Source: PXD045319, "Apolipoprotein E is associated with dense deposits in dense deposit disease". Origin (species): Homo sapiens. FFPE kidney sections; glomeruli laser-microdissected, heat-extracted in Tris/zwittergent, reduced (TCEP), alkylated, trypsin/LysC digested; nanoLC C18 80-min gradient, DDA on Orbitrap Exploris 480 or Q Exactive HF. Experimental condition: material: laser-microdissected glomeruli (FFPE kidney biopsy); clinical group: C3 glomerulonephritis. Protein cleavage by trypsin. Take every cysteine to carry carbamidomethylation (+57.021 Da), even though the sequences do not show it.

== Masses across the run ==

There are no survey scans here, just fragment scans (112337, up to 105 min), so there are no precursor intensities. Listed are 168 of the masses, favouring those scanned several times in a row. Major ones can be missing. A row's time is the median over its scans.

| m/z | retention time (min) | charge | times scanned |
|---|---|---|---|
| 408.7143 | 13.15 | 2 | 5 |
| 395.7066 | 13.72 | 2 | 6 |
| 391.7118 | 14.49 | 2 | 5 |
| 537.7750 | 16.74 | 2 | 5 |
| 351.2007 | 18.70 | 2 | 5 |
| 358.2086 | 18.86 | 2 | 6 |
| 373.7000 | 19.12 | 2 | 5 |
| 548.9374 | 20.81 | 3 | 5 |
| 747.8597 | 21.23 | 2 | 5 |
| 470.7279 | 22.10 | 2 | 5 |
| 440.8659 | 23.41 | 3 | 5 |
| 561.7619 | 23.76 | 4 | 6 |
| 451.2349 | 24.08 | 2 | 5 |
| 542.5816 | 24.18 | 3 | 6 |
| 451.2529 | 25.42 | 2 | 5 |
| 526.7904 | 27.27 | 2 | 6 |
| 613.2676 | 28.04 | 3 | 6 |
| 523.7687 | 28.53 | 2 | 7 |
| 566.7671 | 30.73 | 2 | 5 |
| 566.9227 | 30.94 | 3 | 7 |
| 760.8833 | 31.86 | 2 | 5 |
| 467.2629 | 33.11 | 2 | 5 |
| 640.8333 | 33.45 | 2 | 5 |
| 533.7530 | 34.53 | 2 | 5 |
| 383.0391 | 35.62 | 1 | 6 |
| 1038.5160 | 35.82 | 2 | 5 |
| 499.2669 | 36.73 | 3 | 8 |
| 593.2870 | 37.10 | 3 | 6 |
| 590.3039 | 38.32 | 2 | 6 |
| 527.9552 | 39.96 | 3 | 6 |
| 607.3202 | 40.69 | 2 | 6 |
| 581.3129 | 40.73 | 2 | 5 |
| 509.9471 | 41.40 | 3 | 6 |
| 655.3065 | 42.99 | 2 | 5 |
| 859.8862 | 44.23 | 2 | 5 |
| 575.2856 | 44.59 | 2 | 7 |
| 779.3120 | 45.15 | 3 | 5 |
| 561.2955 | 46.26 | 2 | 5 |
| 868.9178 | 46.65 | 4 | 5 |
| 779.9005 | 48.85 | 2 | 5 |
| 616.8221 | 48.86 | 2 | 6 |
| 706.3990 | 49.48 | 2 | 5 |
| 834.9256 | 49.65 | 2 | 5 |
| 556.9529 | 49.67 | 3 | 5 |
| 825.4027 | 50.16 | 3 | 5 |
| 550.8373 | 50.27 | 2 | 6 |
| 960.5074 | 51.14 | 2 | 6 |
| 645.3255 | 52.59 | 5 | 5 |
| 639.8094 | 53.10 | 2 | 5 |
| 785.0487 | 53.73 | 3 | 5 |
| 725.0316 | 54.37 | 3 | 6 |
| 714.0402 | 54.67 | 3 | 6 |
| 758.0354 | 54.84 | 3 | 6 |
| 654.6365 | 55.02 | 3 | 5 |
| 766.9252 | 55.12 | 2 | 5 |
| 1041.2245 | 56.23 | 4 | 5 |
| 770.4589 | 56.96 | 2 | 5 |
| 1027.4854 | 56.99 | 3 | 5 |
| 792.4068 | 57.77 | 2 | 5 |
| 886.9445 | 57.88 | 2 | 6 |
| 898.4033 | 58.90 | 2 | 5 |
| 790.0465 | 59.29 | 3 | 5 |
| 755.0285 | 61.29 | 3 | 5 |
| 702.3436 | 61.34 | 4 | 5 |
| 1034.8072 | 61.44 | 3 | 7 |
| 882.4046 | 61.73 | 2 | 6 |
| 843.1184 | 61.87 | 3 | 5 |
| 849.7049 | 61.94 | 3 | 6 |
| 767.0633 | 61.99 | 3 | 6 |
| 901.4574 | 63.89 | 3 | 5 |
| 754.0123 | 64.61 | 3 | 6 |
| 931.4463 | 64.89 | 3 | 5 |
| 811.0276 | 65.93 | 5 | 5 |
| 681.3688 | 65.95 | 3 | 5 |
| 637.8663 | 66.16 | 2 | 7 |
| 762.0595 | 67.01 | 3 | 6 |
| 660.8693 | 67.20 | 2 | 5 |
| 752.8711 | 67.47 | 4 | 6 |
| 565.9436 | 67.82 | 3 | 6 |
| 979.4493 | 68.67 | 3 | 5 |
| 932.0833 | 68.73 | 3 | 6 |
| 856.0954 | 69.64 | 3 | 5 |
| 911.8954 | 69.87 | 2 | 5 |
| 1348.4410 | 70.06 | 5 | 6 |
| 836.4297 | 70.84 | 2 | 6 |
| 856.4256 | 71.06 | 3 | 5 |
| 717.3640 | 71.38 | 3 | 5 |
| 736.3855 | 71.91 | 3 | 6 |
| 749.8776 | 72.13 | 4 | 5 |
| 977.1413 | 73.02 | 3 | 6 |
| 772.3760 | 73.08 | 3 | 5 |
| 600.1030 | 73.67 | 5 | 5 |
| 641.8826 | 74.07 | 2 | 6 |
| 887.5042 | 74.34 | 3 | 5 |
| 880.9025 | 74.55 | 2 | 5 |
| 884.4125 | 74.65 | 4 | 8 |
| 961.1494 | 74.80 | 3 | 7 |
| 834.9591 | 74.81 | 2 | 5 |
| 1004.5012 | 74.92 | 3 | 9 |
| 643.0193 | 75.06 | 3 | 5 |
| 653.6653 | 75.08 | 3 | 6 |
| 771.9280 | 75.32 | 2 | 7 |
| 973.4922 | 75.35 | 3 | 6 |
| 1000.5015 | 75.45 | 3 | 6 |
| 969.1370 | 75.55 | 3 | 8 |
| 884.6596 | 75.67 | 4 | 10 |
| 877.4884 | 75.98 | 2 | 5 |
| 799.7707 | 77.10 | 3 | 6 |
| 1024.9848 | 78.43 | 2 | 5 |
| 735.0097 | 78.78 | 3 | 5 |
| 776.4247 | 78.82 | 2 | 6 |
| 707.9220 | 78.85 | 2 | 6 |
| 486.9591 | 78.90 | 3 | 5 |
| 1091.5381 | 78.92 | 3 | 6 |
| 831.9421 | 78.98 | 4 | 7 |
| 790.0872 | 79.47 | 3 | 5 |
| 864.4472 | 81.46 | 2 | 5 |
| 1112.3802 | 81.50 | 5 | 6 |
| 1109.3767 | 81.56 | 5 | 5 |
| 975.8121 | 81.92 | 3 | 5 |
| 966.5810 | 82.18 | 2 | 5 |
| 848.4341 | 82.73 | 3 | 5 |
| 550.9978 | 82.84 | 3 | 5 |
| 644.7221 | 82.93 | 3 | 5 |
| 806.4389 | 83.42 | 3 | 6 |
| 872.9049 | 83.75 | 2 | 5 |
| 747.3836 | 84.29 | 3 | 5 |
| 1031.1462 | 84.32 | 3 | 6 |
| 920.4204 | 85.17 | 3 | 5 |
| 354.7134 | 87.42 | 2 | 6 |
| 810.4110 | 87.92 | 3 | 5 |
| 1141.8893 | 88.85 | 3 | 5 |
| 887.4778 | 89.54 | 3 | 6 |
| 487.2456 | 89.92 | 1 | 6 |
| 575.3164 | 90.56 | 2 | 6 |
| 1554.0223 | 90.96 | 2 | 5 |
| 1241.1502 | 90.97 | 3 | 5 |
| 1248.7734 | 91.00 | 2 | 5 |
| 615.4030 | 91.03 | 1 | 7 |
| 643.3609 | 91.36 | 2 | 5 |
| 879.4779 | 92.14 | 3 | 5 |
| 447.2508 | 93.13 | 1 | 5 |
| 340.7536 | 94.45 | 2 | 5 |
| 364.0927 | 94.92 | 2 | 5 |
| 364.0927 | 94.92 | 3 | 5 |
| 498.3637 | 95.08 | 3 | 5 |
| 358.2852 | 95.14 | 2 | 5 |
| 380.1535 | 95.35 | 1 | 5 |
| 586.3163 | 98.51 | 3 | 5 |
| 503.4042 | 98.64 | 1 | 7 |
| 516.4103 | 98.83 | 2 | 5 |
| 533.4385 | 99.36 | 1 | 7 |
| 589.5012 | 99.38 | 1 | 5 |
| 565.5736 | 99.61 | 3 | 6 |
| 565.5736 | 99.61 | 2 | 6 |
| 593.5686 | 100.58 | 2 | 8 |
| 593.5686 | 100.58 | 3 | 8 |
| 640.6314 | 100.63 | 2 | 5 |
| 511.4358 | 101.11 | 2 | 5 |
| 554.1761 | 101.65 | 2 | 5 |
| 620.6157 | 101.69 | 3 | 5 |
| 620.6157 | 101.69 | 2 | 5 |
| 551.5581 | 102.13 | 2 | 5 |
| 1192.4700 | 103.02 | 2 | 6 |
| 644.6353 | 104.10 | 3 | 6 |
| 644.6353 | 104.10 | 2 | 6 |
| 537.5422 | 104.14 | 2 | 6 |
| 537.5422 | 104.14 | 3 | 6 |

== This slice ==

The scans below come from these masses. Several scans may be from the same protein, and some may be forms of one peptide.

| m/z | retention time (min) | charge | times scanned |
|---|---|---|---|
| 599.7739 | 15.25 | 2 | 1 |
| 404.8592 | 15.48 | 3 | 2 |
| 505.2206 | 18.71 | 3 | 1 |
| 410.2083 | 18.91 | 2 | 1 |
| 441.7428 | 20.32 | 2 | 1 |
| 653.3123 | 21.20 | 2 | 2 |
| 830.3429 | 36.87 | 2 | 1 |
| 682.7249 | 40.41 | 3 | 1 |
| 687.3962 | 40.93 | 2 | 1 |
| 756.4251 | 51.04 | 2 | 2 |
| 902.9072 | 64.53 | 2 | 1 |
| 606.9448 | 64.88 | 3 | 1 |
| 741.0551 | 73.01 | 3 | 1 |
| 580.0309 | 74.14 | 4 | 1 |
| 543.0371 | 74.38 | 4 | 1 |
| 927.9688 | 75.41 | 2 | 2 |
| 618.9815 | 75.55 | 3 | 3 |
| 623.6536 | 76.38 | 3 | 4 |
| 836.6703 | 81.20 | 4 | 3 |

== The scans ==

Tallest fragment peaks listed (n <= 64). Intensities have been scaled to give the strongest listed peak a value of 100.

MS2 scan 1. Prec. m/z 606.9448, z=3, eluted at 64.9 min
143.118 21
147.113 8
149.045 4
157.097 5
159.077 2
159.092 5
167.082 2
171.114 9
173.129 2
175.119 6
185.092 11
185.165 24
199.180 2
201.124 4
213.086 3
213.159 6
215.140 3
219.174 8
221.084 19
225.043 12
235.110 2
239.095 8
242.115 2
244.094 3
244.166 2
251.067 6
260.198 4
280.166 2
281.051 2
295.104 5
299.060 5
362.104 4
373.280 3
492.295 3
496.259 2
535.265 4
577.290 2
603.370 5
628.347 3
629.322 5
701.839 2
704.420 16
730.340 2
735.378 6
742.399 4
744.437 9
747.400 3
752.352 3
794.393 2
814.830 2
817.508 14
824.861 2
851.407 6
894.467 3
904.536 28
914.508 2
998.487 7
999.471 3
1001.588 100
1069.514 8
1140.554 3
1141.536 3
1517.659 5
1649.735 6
Annotated peaks:
a2	143.118
y1	147.113
b2	171.114
y8++	535.265
y11++	701.839
y5	752.352
y13++	824.861
y6	851.407
y7	998.487
y8	1069.514
y9	1140.554
y12	1517.659
Leading candidate: AVMDDFAAFVE(me)K(me)CCK
Confidence: low, 50%
Alternative assignments: AVMDDFAAFVEK(me)CCK(me), very low, 35%; something else, very low, 15%
These differ only in where the modification sits.
Protein: Albumin (ALB, P02768)

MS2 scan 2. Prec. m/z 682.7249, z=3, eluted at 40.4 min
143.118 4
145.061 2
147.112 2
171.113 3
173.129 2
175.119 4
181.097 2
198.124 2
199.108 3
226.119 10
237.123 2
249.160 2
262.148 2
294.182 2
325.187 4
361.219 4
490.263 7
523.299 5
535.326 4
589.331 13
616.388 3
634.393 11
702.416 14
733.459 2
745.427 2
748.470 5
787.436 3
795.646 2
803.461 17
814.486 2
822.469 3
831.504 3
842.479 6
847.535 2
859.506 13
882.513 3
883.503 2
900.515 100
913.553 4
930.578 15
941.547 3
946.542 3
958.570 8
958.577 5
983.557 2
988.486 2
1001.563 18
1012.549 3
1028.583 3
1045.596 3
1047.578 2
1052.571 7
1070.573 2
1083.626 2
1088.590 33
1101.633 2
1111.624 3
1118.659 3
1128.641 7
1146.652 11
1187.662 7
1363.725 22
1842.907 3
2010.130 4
Annotated peaks:
int TP-CO	171.113
y1	175.119
int TP-H2O	181.097
int PQ-CO	198.124
int TP	199.108
int PQ	226.119
a2	237.123
y2	262.148
int VPQ	325.187
y3	361.219
y4	490.263
b4	535.326
y5	589.331
b5-H2O	616.388
b5	634.393
y6	702.416
y7	803.461
a7	831.504
b7-NH3	842.479
b7	859.506
y8	900.515
a8	930.578
b8-NH3	941.547
b8	958.570
y9-H2O	983.557
y9	1001.563
b9-NH3	1028.583
b9	1045.596
y10	1088.590
a10	1118.659
b10-H2O	1128.641
b10	1146.652
y11	1187.662
Leading candidate: YTK(me)KVPQVSTPTLVEVSR
Confidence: low, 45%
Alternative assignments: YTKK(me)VPQVSTPTLVEVSR, low, 45%
These differ only in where the modification sits.
Protein: Albumin (ALB, P02768)

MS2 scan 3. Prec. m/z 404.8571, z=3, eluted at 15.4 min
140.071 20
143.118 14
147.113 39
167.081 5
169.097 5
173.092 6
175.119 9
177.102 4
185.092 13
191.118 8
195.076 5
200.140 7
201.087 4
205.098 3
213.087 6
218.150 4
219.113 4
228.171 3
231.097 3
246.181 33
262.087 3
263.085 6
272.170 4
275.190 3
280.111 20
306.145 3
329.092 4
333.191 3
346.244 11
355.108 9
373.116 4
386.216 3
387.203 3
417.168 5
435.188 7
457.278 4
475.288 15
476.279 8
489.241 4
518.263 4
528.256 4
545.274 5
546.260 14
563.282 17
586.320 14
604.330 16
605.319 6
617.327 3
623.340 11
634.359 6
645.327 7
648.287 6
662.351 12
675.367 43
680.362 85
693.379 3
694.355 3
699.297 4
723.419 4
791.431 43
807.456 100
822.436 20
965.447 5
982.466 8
Annotated peaks:
y1	147.113
b2-H2O	213.087
b2	231.097
y3	346.244
b3-H2O	373.116
y4-H2O	457.278
y4	475.288
y5-H2O	586.320
y5	604.330
y6	675.367
y7	822.436
y8-NH3	965.447
y8	982.466
Leading candidate: ETCFAEEGK(me)K
Confidence: moderate, 75%
Alternative assignments: ETCFAEEGKK(me), very low, 10%
These differ only in where the modification sits.
Protein: Albumin (ALB, P02768)

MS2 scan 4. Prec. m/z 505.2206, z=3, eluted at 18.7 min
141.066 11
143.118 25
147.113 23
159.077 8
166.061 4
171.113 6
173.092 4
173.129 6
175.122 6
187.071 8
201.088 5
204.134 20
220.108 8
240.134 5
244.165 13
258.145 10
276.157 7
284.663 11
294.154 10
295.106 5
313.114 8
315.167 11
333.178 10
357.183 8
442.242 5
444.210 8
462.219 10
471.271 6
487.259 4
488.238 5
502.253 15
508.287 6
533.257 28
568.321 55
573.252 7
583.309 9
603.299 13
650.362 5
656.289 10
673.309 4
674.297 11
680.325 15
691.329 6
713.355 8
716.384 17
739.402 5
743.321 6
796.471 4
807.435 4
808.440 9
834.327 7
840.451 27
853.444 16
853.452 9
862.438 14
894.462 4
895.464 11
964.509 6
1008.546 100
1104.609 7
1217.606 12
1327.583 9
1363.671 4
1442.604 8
Annotated peaks:
y1	147.113
a2	159.077
b2	187.071
y2	204.134
y3-H2O	315.167
y3	333.178
b4	444.210
y4	462.219
int DK(me)ET	488.238
y5	533.257
b5	573.252
b6-H2O	656.289
b6	674.297
y6	680.325
b7	834.327
y11	1327.583
y12	1442.604
Leading candidate: ADDK(me)ETCFAEEGK
Confidence: low, 60%
Alternative assignments: ADDKE(me)TCFAEEGK, very low, 20%; ADD(me)KETCFAEEGK, very low, 5%; something else, very low, 15%
These differ only in where the modification sits.
Protein: Albumin (ALB, P02768)

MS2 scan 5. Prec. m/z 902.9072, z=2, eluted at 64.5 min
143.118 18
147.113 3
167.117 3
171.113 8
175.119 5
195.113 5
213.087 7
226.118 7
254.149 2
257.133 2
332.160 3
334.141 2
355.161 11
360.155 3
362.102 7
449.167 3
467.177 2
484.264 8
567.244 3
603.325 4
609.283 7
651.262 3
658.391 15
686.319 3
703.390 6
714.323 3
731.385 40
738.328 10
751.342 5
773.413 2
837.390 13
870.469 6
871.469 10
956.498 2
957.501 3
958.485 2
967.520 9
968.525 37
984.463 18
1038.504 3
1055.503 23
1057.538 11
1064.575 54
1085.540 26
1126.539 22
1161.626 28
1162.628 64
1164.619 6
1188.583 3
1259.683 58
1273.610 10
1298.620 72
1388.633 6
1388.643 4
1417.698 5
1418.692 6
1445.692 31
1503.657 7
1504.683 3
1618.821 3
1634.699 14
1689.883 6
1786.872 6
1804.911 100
Annotated peaks:
a2	143.118
y1	147.113
b2	171.113
y3-H2O	449.167
y3	467.177
y4	609.283
y5	738.328
y6	837.390
y7	984.463
y8	1055.503
y9	1126.539
y10	1273.610
y11	1388.633
y12	1503.657
y13	1634.699
Leading candidate: AVMDDFAAFVEK(me)CCK
Confidence: high, 90%
Protein: Albumin (ALB, P02768)

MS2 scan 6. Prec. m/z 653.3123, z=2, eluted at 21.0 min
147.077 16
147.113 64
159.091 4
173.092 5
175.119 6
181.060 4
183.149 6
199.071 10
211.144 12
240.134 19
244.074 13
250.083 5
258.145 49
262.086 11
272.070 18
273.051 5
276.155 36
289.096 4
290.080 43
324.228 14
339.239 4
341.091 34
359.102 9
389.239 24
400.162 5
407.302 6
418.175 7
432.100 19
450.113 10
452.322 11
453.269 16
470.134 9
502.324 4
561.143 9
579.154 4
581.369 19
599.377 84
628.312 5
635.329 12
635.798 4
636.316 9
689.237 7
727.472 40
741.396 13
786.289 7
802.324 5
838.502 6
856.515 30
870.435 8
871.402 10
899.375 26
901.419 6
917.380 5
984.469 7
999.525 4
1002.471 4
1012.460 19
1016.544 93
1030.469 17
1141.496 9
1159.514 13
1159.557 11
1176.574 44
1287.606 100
Annotated peaks:
y1	147.113
int PL-CO	183.149
int PL	211.144
y2-H2O	258.145
a2	262.086
b2-H2O	272.070
y2	276.155
b2	290.080
int PLL	324.228
int KPL	339.239
y3	389.239
int CEK-H2O	400.162
int CEK	418.175
b3-H2O	432.100
b3	450.113
int KPLL	452.322
int PLLE	453.269
y4	502.324
b4-H2O	561.143
b4	579.154
y5-H2O	581.369
y5	599.377
b5-H2O	689.237
y6	727.472
b6-H2O	786.289
y7-H2O	838.502
y7	856.515
b7-H2O	899.375
b7	917.380
y8-NH3	999.525
a8	1002.471
b8-H2O	1012.460
y8	1016.544
b8	1030.469
b9-H2O	1141.496
b9	1159.514
y9-NH3	1159.557
y9	1176.574
Leading candidate: ECCEKPLLEK
Confidence: very high, 99%
Protein: Albumin (ALB, P02768)

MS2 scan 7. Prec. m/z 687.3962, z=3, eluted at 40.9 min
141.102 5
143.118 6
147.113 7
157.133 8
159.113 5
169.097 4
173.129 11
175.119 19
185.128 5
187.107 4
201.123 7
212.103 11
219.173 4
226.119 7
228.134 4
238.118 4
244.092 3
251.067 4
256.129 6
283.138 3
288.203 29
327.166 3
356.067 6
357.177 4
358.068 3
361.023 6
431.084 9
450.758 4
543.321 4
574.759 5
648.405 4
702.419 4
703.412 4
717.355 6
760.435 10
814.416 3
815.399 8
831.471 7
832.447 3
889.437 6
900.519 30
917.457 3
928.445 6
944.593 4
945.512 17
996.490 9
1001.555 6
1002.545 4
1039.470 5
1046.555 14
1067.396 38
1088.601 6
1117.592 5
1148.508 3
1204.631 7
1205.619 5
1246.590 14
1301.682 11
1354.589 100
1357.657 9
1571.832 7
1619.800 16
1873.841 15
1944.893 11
Annotated peaks:
y1	175.119
y8++	450.758
b5	648.405
y6	702.419
y8	900.519
y9	1001.555
y10	1088.601
Leading candidate: YTK(me)K(me)VPQVSTPTLVEVSR
Confidence: very low, 35%
Alternative assignments: something else, moderate, 65%
Protein: Albumin (ALB, P02768), if the peptide is right

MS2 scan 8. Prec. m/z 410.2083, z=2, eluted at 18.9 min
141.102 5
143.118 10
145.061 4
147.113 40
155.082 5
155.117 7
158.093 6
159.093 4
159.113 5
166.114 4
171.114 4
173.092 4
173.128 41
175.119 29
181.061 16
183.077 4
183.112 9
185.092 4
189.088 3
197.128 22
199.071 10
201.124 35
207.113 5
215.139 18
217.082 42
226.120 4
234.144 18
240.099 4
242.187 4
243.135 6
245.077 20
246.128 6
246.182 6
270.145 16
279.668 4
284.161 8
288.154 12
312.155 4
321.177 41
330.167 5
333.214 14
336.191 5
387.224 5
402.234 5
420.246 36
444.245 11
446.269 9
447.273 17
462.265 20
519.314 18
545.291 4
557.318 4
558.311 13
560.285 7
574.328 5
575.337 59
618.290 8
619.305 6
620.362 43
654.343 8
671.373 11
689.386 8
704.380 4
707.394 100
Annotated peaks:
y1	147.113
a2	217.082
b2	245.077
y2	246.182
a3	330.167
y3	333.214
y4-H2O	444.245
y5-NH3	558.311
y5	575.337
y6	704.380
Leading candidate: DEIESVK
Confidence: very high, 99%
Protein: Integrin beta-3 (ITGB3, P05106)
Further peaks fit a co-eluting peptide: ISTVVSSK, charge 2, m/z 410.74; its peaks: b2 201.124, y2 234.144, y3 321.177, y4 420.246, y5 519.314, y6 620.362, y7 707.394

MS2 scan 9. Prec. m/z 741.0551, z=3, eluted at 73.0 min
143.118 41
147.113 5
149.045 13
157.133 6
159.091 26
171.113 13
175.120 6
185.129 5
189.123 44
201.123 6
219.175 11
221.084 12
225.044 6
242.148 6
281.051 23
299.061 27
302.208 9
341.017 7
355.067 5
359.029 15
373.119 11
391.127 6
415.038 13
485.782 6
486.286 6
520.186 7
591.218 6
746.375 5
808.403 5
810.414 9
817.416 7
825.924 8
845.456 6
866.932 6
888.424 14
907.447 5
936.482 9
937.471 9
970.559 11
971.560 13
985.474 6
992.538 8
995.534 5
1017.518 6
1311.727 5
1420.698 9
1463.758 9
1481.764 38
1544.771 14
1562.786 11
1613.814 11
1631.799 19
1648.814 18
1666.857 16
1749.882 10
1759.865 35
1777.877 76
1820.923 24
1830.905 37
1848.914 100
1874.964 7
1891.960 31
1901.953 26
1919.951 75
Annotated peaks: no ion series assigned
Leading candidate: not identified

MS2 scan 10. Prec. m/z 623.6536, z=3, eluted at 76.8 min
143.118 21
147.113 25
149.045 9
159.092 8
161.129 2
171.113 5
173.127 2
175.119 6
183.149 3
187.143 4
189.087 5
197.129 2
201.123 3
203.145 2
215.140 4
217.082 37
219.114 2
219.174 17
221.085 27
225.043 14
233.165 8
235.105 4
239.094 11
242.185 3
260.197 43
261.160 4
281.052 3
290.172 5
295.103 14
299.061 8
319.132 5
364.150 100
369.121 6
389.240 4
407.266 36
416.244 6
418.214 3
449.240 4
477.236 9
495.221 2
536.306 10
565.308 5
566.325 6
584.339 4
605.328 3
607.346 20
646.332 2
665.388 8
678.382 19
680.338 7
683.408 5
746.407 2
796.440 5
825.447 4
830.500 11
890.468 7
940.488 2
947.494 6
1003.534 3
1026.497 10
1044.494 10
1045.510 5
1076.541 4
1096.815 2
Annotated peaks:
y1-H2O	143.118
y1	161.129
y2	290.172
y3	389.240
y4	536.306
b5-H2O	566.325
b5	584.339
y5	607.346
b6-H2O	665.388
y6	678.382
b6	683.408
b7-H2O	796.440
y7	825.447
y8	940.488
b9-H2O	1026.497
b9	1044.494
Leading candidate: EQLK(me)AVMDDFAAFVEK(me)
Confidence: low, 60%
Alternative assignments: EQLK(me)AVMDDFAAFVE(me)K, very low, 15%; E(me)QLKAVMDDFAAFVEK(me), very low, 10%; something else, very low, 15%
These differ only in where the modification sits.
Protein: Albumin (ALB, P02768)

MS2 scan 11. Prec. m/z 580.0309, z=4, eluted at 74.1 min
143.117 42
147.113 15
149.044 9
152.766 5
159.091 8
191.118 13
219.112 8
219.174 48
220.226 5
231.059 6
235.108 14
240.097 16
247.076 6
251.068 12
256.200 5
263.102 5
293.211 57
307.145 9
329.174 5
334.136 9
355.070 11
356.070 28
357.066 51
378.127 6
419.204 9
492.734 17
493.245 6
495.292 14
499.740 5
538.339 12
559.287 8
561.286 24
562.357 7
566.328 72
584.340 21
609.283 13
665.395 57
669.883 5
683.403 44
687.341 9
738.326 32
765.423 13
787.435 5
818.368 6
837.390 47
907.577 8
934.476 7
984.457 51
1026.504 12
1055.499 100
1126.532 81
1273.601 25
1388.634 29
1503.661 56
Relative to scan 5, this peptide measures about 512.29 Da heavier. Shared peaks include scan 5's y5, y6, y7, y8, y9, y10, y11 and y12. Shifted by that mass: that scan's b2 to 683.403 (b6 here).
Annotated peaks:
y1	147.113
int FA-CO	191.118
int FA	219.112
int DD	231.059
int DF-CO	235.108
b2-H2O	240.097
int MD	247.076
int LK(me)	256.200
int DF	263.102
y2	307.145
int DDF	378.127
y6++	419.204
y7++	492.734
b4-H2O	495.292
b5-H2O	566.328
b5	584.340
y4	609.283
b6-H2O	665.395
b6	683.403
y17+++	687.341
y5	738.326
y6	837.390
y7	984.457
b9-H2O	1026.504
y8	1055.499
y9	1126.532
y10	1273.601
y11	1388.634
y12	1503.661
Leading candidate: EQLK(me)AVMDDFAAFVEK(me)CCK
Confidence: high, 85%
Alternative assignments: something else, very low, 15%
Protein: Albumin (ALB, P02768)

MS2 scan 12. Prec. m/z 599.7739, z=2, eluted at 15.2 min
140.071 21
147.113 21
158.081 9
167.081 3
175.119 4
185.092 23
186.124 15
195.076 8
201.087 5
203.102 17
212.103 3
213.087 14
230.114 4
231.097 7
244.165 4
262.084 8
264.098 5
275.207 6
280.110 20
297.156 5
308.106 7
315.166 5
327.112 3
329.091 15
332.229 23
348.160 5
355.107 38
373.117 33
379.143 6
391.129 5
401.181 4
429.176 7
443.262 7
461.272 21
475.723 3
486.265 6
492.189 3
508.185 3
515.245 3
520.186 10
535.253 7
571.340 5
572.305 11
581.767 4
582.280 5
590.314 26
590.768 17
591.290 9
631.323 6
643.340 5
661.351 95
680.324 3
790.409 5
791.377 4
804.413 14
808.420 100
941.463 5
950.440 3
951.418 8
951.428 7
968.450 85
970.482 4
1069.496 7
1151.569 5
Annotated peaks:
y1	147.113
int GK	186.124
int AE	201.087
a2	203.102
b2-H2O	213.087
b2	231.097
int TC	262.084
y2	275.207
int CF-CO	280.110
int EGK-H2O	297.156
int CF	308.106
int EGK	315.166
y3	332.229
b3-H2O	373.117
int CFA	379.143
b3	391.129
y4-H2O	443.262
y4	461.272
y8-H2O++	475.723
int CFAE	508.185
b4-H2O	520.186
y9++	535.253
y5-H2O	572.305
y5	590.314
precursor-H2O++	590.768
y6-H2O	643.340
y6	661.351
y7-H2O	790.409
y7	808.420
y8-H2O	950.440
y8-NH3	951.428
y8	968.450
y9	1069.496
Leading candidate: ETCFAEEGKK
Confidence: very high, 99%
Protein: Albumin (ALB, P02768)

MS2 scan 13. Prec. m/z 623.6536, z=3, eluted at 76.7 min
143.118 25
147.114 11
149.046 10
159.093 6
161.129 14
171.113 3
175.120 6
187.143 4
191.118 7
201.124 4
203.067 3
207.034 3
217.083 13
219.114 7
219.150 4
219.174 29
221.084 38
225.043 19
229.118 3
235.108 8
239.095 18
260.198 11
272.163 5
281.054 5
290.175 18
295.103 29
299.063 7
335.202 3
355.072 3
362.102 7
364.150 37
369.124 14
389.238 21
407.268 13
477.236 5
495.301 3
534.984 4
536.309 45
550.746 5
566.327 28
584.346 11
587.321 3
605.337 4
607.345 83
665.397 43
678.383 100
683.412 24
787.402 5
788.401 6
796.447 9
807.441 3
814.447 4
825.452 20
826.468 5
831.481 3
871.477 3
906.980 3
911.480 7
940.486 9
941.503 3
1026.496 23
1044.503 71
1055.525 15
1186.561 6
Relative to scan 11, this peptide measures about 448.16 Da lighter. Recurring here: that scan's b5 and b6. Shifted by that mass: scan 11's y4 to 161.129 (y1 here), y5 to 290.175 (y2 here), y6 to 389.238 (y3 here), y7 to 536.309 (y4 here), y8 to 607.345 (y5 here).
Annotated peaks:
y1-H2O	143.118
y1	161.129
int AV	171.113
int FA-CO	191.118
int VE-CO	201.124
int FA	219.114
int VE	229.118
y2-H2O	272.163
y2	290.175
int MDD	362.102
y3	389.238
b4-H2O	495.301
y4	536.309
b5-H2O	566.327
b5	584.346
y5	607.345
b6-H2O	665.397
y6	678.383
b6	683.412
b7-H2O	796.447
y7-H2O	807.441
b7	814.447
y7	825.452
b8-H2O	911.480
y8	940.486
b9-H2O	1026.496
b9	1044.503
y9	1055.525
y10	1186.561
Leading candidate: EQLK(me)AVMDDFAAFVEK(me)
Confidence: moderate, 75%
Alternative assignments: E(me)QLKAVMDDFAAFVEK(me), very low, 10%; something else, very low, 15%
These differ only in where the modification sits.
Protein: Albumin (ALB, P02768)

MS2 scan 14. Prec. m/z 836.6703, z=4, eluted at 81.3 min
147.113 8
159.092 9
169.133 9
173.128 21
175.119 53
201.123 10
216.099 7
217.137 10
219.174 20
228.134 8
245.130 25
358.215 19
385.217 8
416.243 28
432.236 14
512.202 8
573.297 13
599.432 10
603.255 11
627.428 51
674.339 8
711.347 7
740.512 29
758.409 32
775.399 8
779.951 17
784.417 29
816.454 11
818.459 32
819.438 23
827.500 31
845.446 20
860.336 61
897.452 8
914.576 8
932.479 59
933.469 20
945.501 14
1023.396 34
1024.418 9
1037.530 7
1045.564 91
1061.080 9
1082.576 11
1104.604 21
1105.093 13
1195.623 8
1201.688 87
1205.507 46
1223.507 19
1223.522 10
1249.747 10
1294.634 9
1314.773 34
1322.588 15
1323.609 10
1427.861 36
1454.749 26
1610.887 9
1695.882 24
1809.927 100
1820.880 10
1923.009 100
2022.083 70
Annotated peaks:
int LS-CO	173.128
y1	175.119
int LS	201.123
int LN	228.134
y11+++	432.236
b8++	512.202
y5	573.297
b10-H2O++	603.255
y6	674.339
y13-H2O++	775.399
y13++	784.417
y7	816.454
b7	860.336
y8	945.501
b8	1023.396
y18++	1061.080
y9	1082.576
y19++	1104.604
y10	1195.623
b10-H2O	1205.507
b10	1223.522
b11	1322.588
y12	1454.749
y14	1695.882
y15	1809.927
y16	1923.009
y17	2022.083
Leading candidate: RMPCAEDYLSVVLNQLCVLHEK(me)TPVSDR
Confidence: high, 90%
Protein: Albumin (ALB, P02768)

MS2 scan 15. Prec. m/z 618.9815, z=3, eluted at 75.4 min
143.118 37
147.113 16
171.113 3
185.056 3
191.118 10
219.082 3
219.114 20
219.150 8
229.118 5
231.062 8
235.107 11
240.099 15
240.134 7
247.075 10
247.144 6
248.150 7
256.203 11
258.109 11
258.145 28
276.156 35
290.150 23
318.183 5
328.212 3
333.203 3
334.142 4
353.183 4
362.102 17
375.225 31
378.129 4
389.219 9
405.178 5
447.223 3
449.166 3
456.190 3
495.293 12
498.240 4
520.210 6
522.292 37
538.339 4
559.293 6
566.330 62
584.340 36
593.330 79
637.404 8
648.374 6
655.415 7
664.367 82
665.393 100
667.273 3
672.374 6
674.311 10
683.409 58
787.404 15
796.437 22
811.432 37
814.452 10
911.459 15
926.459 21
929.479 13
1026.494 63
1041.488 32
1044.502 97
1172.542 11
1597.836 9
Compared with scan 11, this peptide measures about 462.17 Da lighter. Recurring here: that scan's b5, b6 and y1. Shifted by that mass: scan 11's y5 to 276.156 (y2 here), y6 to 375.225 (y3 here), y7 to 522.292 (y4 here), y8 to 593.330 (y5 here), y9 to 664.367 (y6 here).
Annotated peaks:
int AV-CO	143.118
y1	147.113
int AV	171.113
int FA-CO	191.118
int MD-CO	219.082
int FA	219.114
int FV-CO	219.150
int VE	229.118
int DD	231.062
b2-H2O	240.099
int MD	247.075
int FV	247.144
b4-H2O++	248.150
int LK(me)	256.203
b2	258.109
y2-H2O	258.145
y2	276.156
int FAA	290.150
int AFV	318.183
b6-H2O++	333.203
int DFA	334.142
b3-H2O	353.183
int MDD	362.102
y3	375.225
int DDF	378.129
int AAFV	389.219
int DFAA	405.178
int AFVE	447.223
int DDFA	449.166
b4-H2O	495.293
y4	522.292
b5-H2O	566.330
b5	584.340
y5	593.330
a6	655.415
y6	664.367
b6-H2O	665.393
b6	683.409
b7-H2O	796.437
y7	811.432
b7	814.452
b8-H2O	911.459
y8	926.459
b8	929.479
b9-H2O	1026.494
y9	1041.488
b9	1044.502
y14	1597.836
Leading candidate: EQLK(me)AVMDDFAAFVEK
Confidence: high, 90%
Protein: Albumin (ALB, P02768)

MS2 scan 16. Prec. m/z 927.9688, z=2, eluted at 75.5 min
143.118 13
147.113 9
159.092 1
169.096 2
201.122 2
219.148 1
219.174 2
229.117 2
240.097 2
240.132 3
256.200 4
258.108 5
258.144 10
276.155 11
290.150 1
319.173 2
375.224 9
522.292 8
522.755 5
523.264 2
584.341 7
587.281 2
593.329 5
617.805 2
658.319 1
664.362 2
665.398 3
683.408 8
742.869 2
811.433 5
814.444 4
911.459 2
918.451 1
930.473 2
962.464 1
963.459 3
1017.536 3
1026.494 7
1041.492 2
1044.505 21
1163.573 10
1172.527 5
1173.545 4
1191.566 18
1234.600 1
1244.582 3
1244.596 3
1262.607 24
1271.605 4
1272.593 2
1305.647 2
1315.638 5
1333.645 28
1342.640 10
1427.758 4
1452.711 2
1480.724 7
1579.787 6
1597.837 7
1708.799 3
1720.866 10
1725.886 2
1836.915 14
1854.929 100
The same neutral mass as scan 15, in a different charge state and at about the same time. Shared peaks include that scan's y2, y3, y4, y5, y6, y7, y9 and y14.
Annotated peaks:
y1	147.113
int VE-CO	201.122
int VE	229.117
b2-H2O	240.097
int LK(me)	256.200
b2	258.108
y2-H2O	258.144
y2	276.155
int FAA	290.150
y3	375.224
y4	522.292
b9++	522.755
b5	584.341
b10-H2O++	587.281
y5	593.329
b12-H2O++	658.319
y6	664.362
b6-H2O	665.398
b6	683.408
y13++	742.869
y7	811.433
b7	814.444
b8-H2O	911.459
b9-H2O	1026.494
y9	1041.492
b9	1044.505
a10	1163.573
y10	1172.527
b10	1191.566
b11-H2O	1244.596
b11	1262.607
y11	1271.605
a12	1305.647
b12-H2O	1315.638
b12	1333.645
y12	1342.640
a13	1452.711
b13	1480.724
b14	1579.787
y14	1597.837
y15	1725.886
precursor	1854.929
Leading candidate: EQLK(me)AVMDDFAAFVEK
Confidence: high, 90%
Protein: Albumin (ALB, P02768)

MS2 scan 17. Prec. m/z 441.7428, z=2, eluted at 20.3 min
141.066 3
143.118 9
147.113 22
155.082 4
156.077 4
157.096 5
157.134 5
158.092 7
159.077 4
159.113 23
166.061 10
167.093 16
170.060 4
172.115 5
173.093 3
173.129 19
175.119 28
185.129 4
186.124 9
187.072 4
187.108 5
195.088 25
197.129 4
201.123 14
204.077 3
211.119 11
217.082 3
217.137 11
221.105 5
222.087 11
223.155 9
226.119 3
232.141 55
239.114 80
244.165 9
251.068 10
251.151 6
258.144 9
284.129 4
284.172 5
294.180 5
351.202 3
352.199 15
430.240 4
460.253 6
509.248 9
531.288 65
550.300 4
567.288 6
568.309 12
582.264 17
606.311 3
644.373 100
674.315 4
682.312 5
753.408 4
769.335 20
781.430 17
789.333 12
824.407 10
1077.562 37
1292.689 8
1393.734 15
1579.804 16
Annotated peaks:
int IA-CO	157.134
y1-NH3	158.092
y1	175.119
int IA	185.129
a2	211.119
b2-H2O	221.105
int HI-CO	223.155
y2	232.141
b2	239.114
int HI	251.151
b3	352.199
y4	460.253
y5	531.288
y6	644.373
y7	781.430
Leading candidate: THIALDGR
Confidence: very high, 99%
Protein: Integrin beta-3 (ITGB3, P05106)

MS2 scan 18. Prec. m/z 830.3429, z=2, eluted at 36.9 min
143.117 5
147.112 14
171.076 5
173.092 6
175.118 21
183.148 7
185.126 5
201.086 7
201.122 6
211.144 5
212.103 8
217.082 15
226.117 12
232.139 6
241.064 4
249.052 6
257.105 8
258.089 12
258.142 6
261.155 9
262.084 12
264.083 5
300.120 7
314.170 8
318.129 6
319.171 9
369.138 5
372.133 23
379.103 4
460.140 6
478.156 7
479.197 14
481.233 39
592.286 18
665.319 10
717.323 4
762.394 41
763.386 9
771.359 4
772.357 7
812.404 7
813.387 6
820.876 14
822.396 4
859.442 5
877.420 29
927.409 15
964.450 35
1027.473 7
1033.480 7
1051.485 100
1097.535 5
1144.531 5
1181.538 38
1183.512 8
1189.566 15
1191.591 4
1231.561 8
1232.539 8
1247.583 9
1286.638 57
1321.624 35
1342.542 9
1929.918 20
Annotated peaks:
y1	175.118
b2	217.082
y2	232.139
b3-H2O	300.120
b3	318.129
y3	319.171
b4	478.156
y4	479.197
y5	592.286
y7	762.394
y8	877.420
y9	964.450
y10-H2O	1033.480
y10	1051.485
y12	1342.542
Leading candidate: TDTCMSSN(deam)GLLCSGR
Confidence: very high, 99%
Protein: Integrin beta-3 (ITGB3, P05106)

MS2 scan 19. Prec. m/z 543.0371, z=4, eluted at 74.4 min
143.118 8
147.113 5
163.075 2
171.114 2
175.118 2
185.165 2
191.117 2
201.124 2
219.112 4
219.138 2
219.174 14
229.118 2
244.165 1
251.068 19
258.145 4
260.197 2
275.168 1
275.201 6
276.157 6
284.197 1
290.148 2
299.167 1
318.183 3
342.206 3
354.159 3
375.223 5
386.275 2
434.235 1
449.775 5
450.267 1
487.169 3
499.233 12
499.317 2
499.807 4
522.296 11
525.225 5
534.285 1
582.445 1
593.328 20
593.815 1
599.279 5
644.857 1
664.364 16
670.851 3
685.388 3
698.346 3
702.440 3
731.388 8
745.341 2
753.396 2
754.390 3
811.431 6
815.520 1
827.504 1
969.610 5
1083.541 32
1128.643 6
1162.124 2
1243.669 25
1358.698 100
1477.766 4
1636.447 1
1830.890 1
Relative to scan 16, this peptide measures about 314.20 Da heavier. The peaks in common include scan 16's y1, y2, y3, y4, y5, y6 and y7. Shifted by that mass: scan 16's b7 to 1128.643 (b10 here), b9 to 1358.698 (b12 here).
Annotated peaks:
int AV-CO	143.118
y1	147.113
int AV	171.114
int FA-CO	191.117
int VE-CO	201.124
int FA	219.112
int VE	229.118
int TK(me)	244.165
y2-H2O	258.145
y2	276.157
int FAA	290.148
int AFV	318.183
y3	375.223
b8++	449.775
y4	522.296
y5	593.328
y6	664.364
b12-H2O++	670.851
b6	685.388
b13++	753.396
y7	811.431
b7	827.504
b10	1128.643
b11	1243.669
b12	1358.698
Leading candidate: ATK(me)EQLK(me)AVMDDFAAFVEK
Confidence: moderate, 70%
Alternative assignments: ATKE(me)QLK(me)AVMDDFAAFVEK, very low, 10%; something else, very low, 20%
These differ only in where the modification sits.
Protein: Albumin (ALB, P02768)

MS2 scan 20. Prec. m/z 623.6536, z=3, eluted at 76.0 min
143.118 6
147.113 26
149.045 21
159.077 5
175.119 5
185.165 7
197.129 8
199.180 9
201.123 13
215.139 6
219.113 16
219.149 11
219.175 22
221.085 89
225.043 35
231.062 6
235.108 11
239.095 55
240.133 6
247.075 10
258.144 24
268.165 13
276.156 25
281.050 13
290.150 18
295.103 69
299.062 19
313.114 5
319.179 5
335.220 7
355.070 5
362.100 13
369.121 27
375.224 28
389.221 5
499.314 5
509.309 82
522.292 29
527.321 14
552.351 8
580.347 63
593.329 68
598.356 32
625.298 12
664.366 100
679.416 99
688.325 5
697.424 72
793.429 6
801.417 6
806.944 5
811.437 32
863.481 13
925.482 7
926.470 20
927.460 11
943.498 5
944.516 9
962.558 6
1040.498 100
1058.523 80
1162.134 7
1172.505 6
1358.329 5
Relative to scan 16, the neutral mass is about 14.02 Da heavier. Recurring here: that scan's y1, y2, y3, y4, y5, y6 and y7. Shifted by that mass: scan 16's b5 to 598.356, b6 to 697.424, b9 to 1058.523.
Annotated peaks:
y1	147.113
int FA	219.113
int DD	231.062
int MD	247.075
y2-H2O	258.144
y2	276.156
int FAA	290.150
int MDD	362.100
y3	375.224
int AAFV	389.221
b4-H2O	509.309
y4	522.292
b4	527.321
b5-H2O	580.347
y5	593.329
b5	598.356
y6	664.366
b6-H2O	679.416
b6	697.424
y7-H2O	793.429
y7	811.437
b8-H2O	925.482
y8	926.470
b8	943.498
b9-H2O	1040.498
b9	1058.523
Leading candidate: E(me)QLK(me)AVMDDFAAFVEK
Confidence: high, 85%
Alternative assignments: something else, very low, 15%
Protein: Albumin (ALB, P02768)

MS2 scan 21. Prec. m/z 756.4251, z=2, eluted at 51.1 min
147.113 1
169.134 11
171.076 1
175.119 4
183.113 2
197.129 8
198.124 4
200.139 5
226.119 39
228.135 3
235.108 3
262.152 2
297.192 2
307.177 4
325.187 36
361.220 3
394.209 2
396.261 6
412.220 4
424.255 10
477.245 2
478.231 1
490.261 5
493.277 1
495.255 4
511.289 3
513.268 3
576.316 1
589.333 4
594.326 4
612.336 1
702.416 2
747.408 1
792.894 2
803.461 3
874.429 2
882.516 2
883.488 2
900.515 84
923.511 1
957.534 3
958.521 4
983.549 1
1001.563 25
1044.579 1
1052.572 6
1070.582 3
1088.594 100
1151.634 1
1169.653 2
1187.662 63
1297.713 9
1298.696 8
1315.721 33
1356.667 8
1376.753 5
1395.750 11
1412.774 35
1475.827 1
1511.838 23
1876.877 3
Annotated peaks:
a2	169.134
y1	175.119
b2	197.129
int PQ-CO	198.124
int QV-CO	200.139
int PQ	226.119
int QV	228.135
y2	262.152
a3	297.192
b3-H2O	307.177
b3	325.187
y3	361.220
a4	396.261
int PQVS	412.220
b4	424.255
y4	490.261
b5-H2O	493.277
b5	511.289
int PQVST	513.268
y5	589.333
b6	612.336
y6	702.416
y7	803.461
y8-NH3	883.488
y8	900.515
b9	923.511
y9-H2O	983.549
y9	1001.563
y10-H2O	1070.582
y10	1088.594
b11	1151.634
y11-H2O	1169.653
y11	1187.662
y12-H2O	1297.713
y12-NH3	1298.696
y12	1315.721
y13-NH3	1395.750
y13	1412.774
precursor	1511.838
Leading candidate: VPQVSTPTLVEVSR
Confidence: very high, 99%
Protein: Albumin (ALB, P02768)

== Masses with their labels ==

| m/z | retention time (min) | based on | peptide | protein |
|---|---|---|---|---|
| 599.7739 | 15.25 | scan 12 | ETCFAEEGKK | ALB |
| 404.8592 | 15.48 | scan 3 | ETCFAEEGK(me)K (site uncertain) | ALB |
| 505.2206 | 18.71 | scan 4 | ADDK(me)ETCFAEEGK (site uncertain) | ALB |
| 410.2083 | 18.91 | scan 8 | DEIESVK | ITGB3 |
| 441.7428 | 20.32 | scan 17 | THIALDGR | ITGB3 |
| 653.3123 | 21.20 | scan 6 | ECCEKPLLEK | ALB |
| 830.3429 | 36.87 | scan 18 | TDTCMSSN(deam)GLLCSGR | ITGB3 |
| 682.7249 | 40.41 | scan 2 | YTK(me)KVPQVSTPTLVEVSR (site uncertain) | ALB |
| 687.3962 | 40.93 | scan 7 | YTK(me)K(me)VPQVSTPTLVEVSR (only a guess) | ALB, if the peptide is right |
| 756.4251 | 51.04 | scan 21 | VPQVSTPTLVEVSR | ALB |
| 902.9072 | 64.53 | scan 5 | AVMDDFAAFVEK(me)CCK | ALB |
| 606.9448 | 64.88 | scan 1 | AVMDDFAAFVE(me)K(me)CCK (site uncertain) | ALB |
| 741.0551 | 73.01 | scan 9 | no label | - |
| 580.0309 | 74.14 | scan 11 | EQLK(me)AVMDDFAAFVEK(me)CCK | ALB |
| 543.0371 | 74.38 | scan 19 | ATK(me)EQLK(me)AVMDDFAAFVEK (site uncertain) | ALB |
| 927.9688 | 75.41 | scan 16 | EQLK(me)AVMDDFAAFVEK | ALB |
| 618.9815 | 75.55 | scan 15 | EQLK(me)AVMDDFAAFVEK | ALB |
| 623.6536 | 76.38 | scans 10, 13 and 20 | E(me)QLK(me)AVMDDFAAFVEK | ALB |
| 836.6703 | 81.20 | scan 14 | RMPCAEDYLSVVLNQLCVLHEK(me)TPVSDR | ALB |

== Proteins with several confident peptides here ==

- Scans 1, 2, 3, 4, 5, 6, 10, 11, 12, 13, 14, 15, 16, 19, 20 and 21: 10 peptides of Albumin (ALB, P02768). These scans cover residues 301-310, 435-452, 469-496 and 563-598 of its 609 residues. Scan 7 may belong here too.
- Scans 8, 17 and 18: 3 peptides of Integrin beta-3 (ITGB3, P05106). These scans cover residues 280-287, 590-604 and 663-669 of its 788 residues.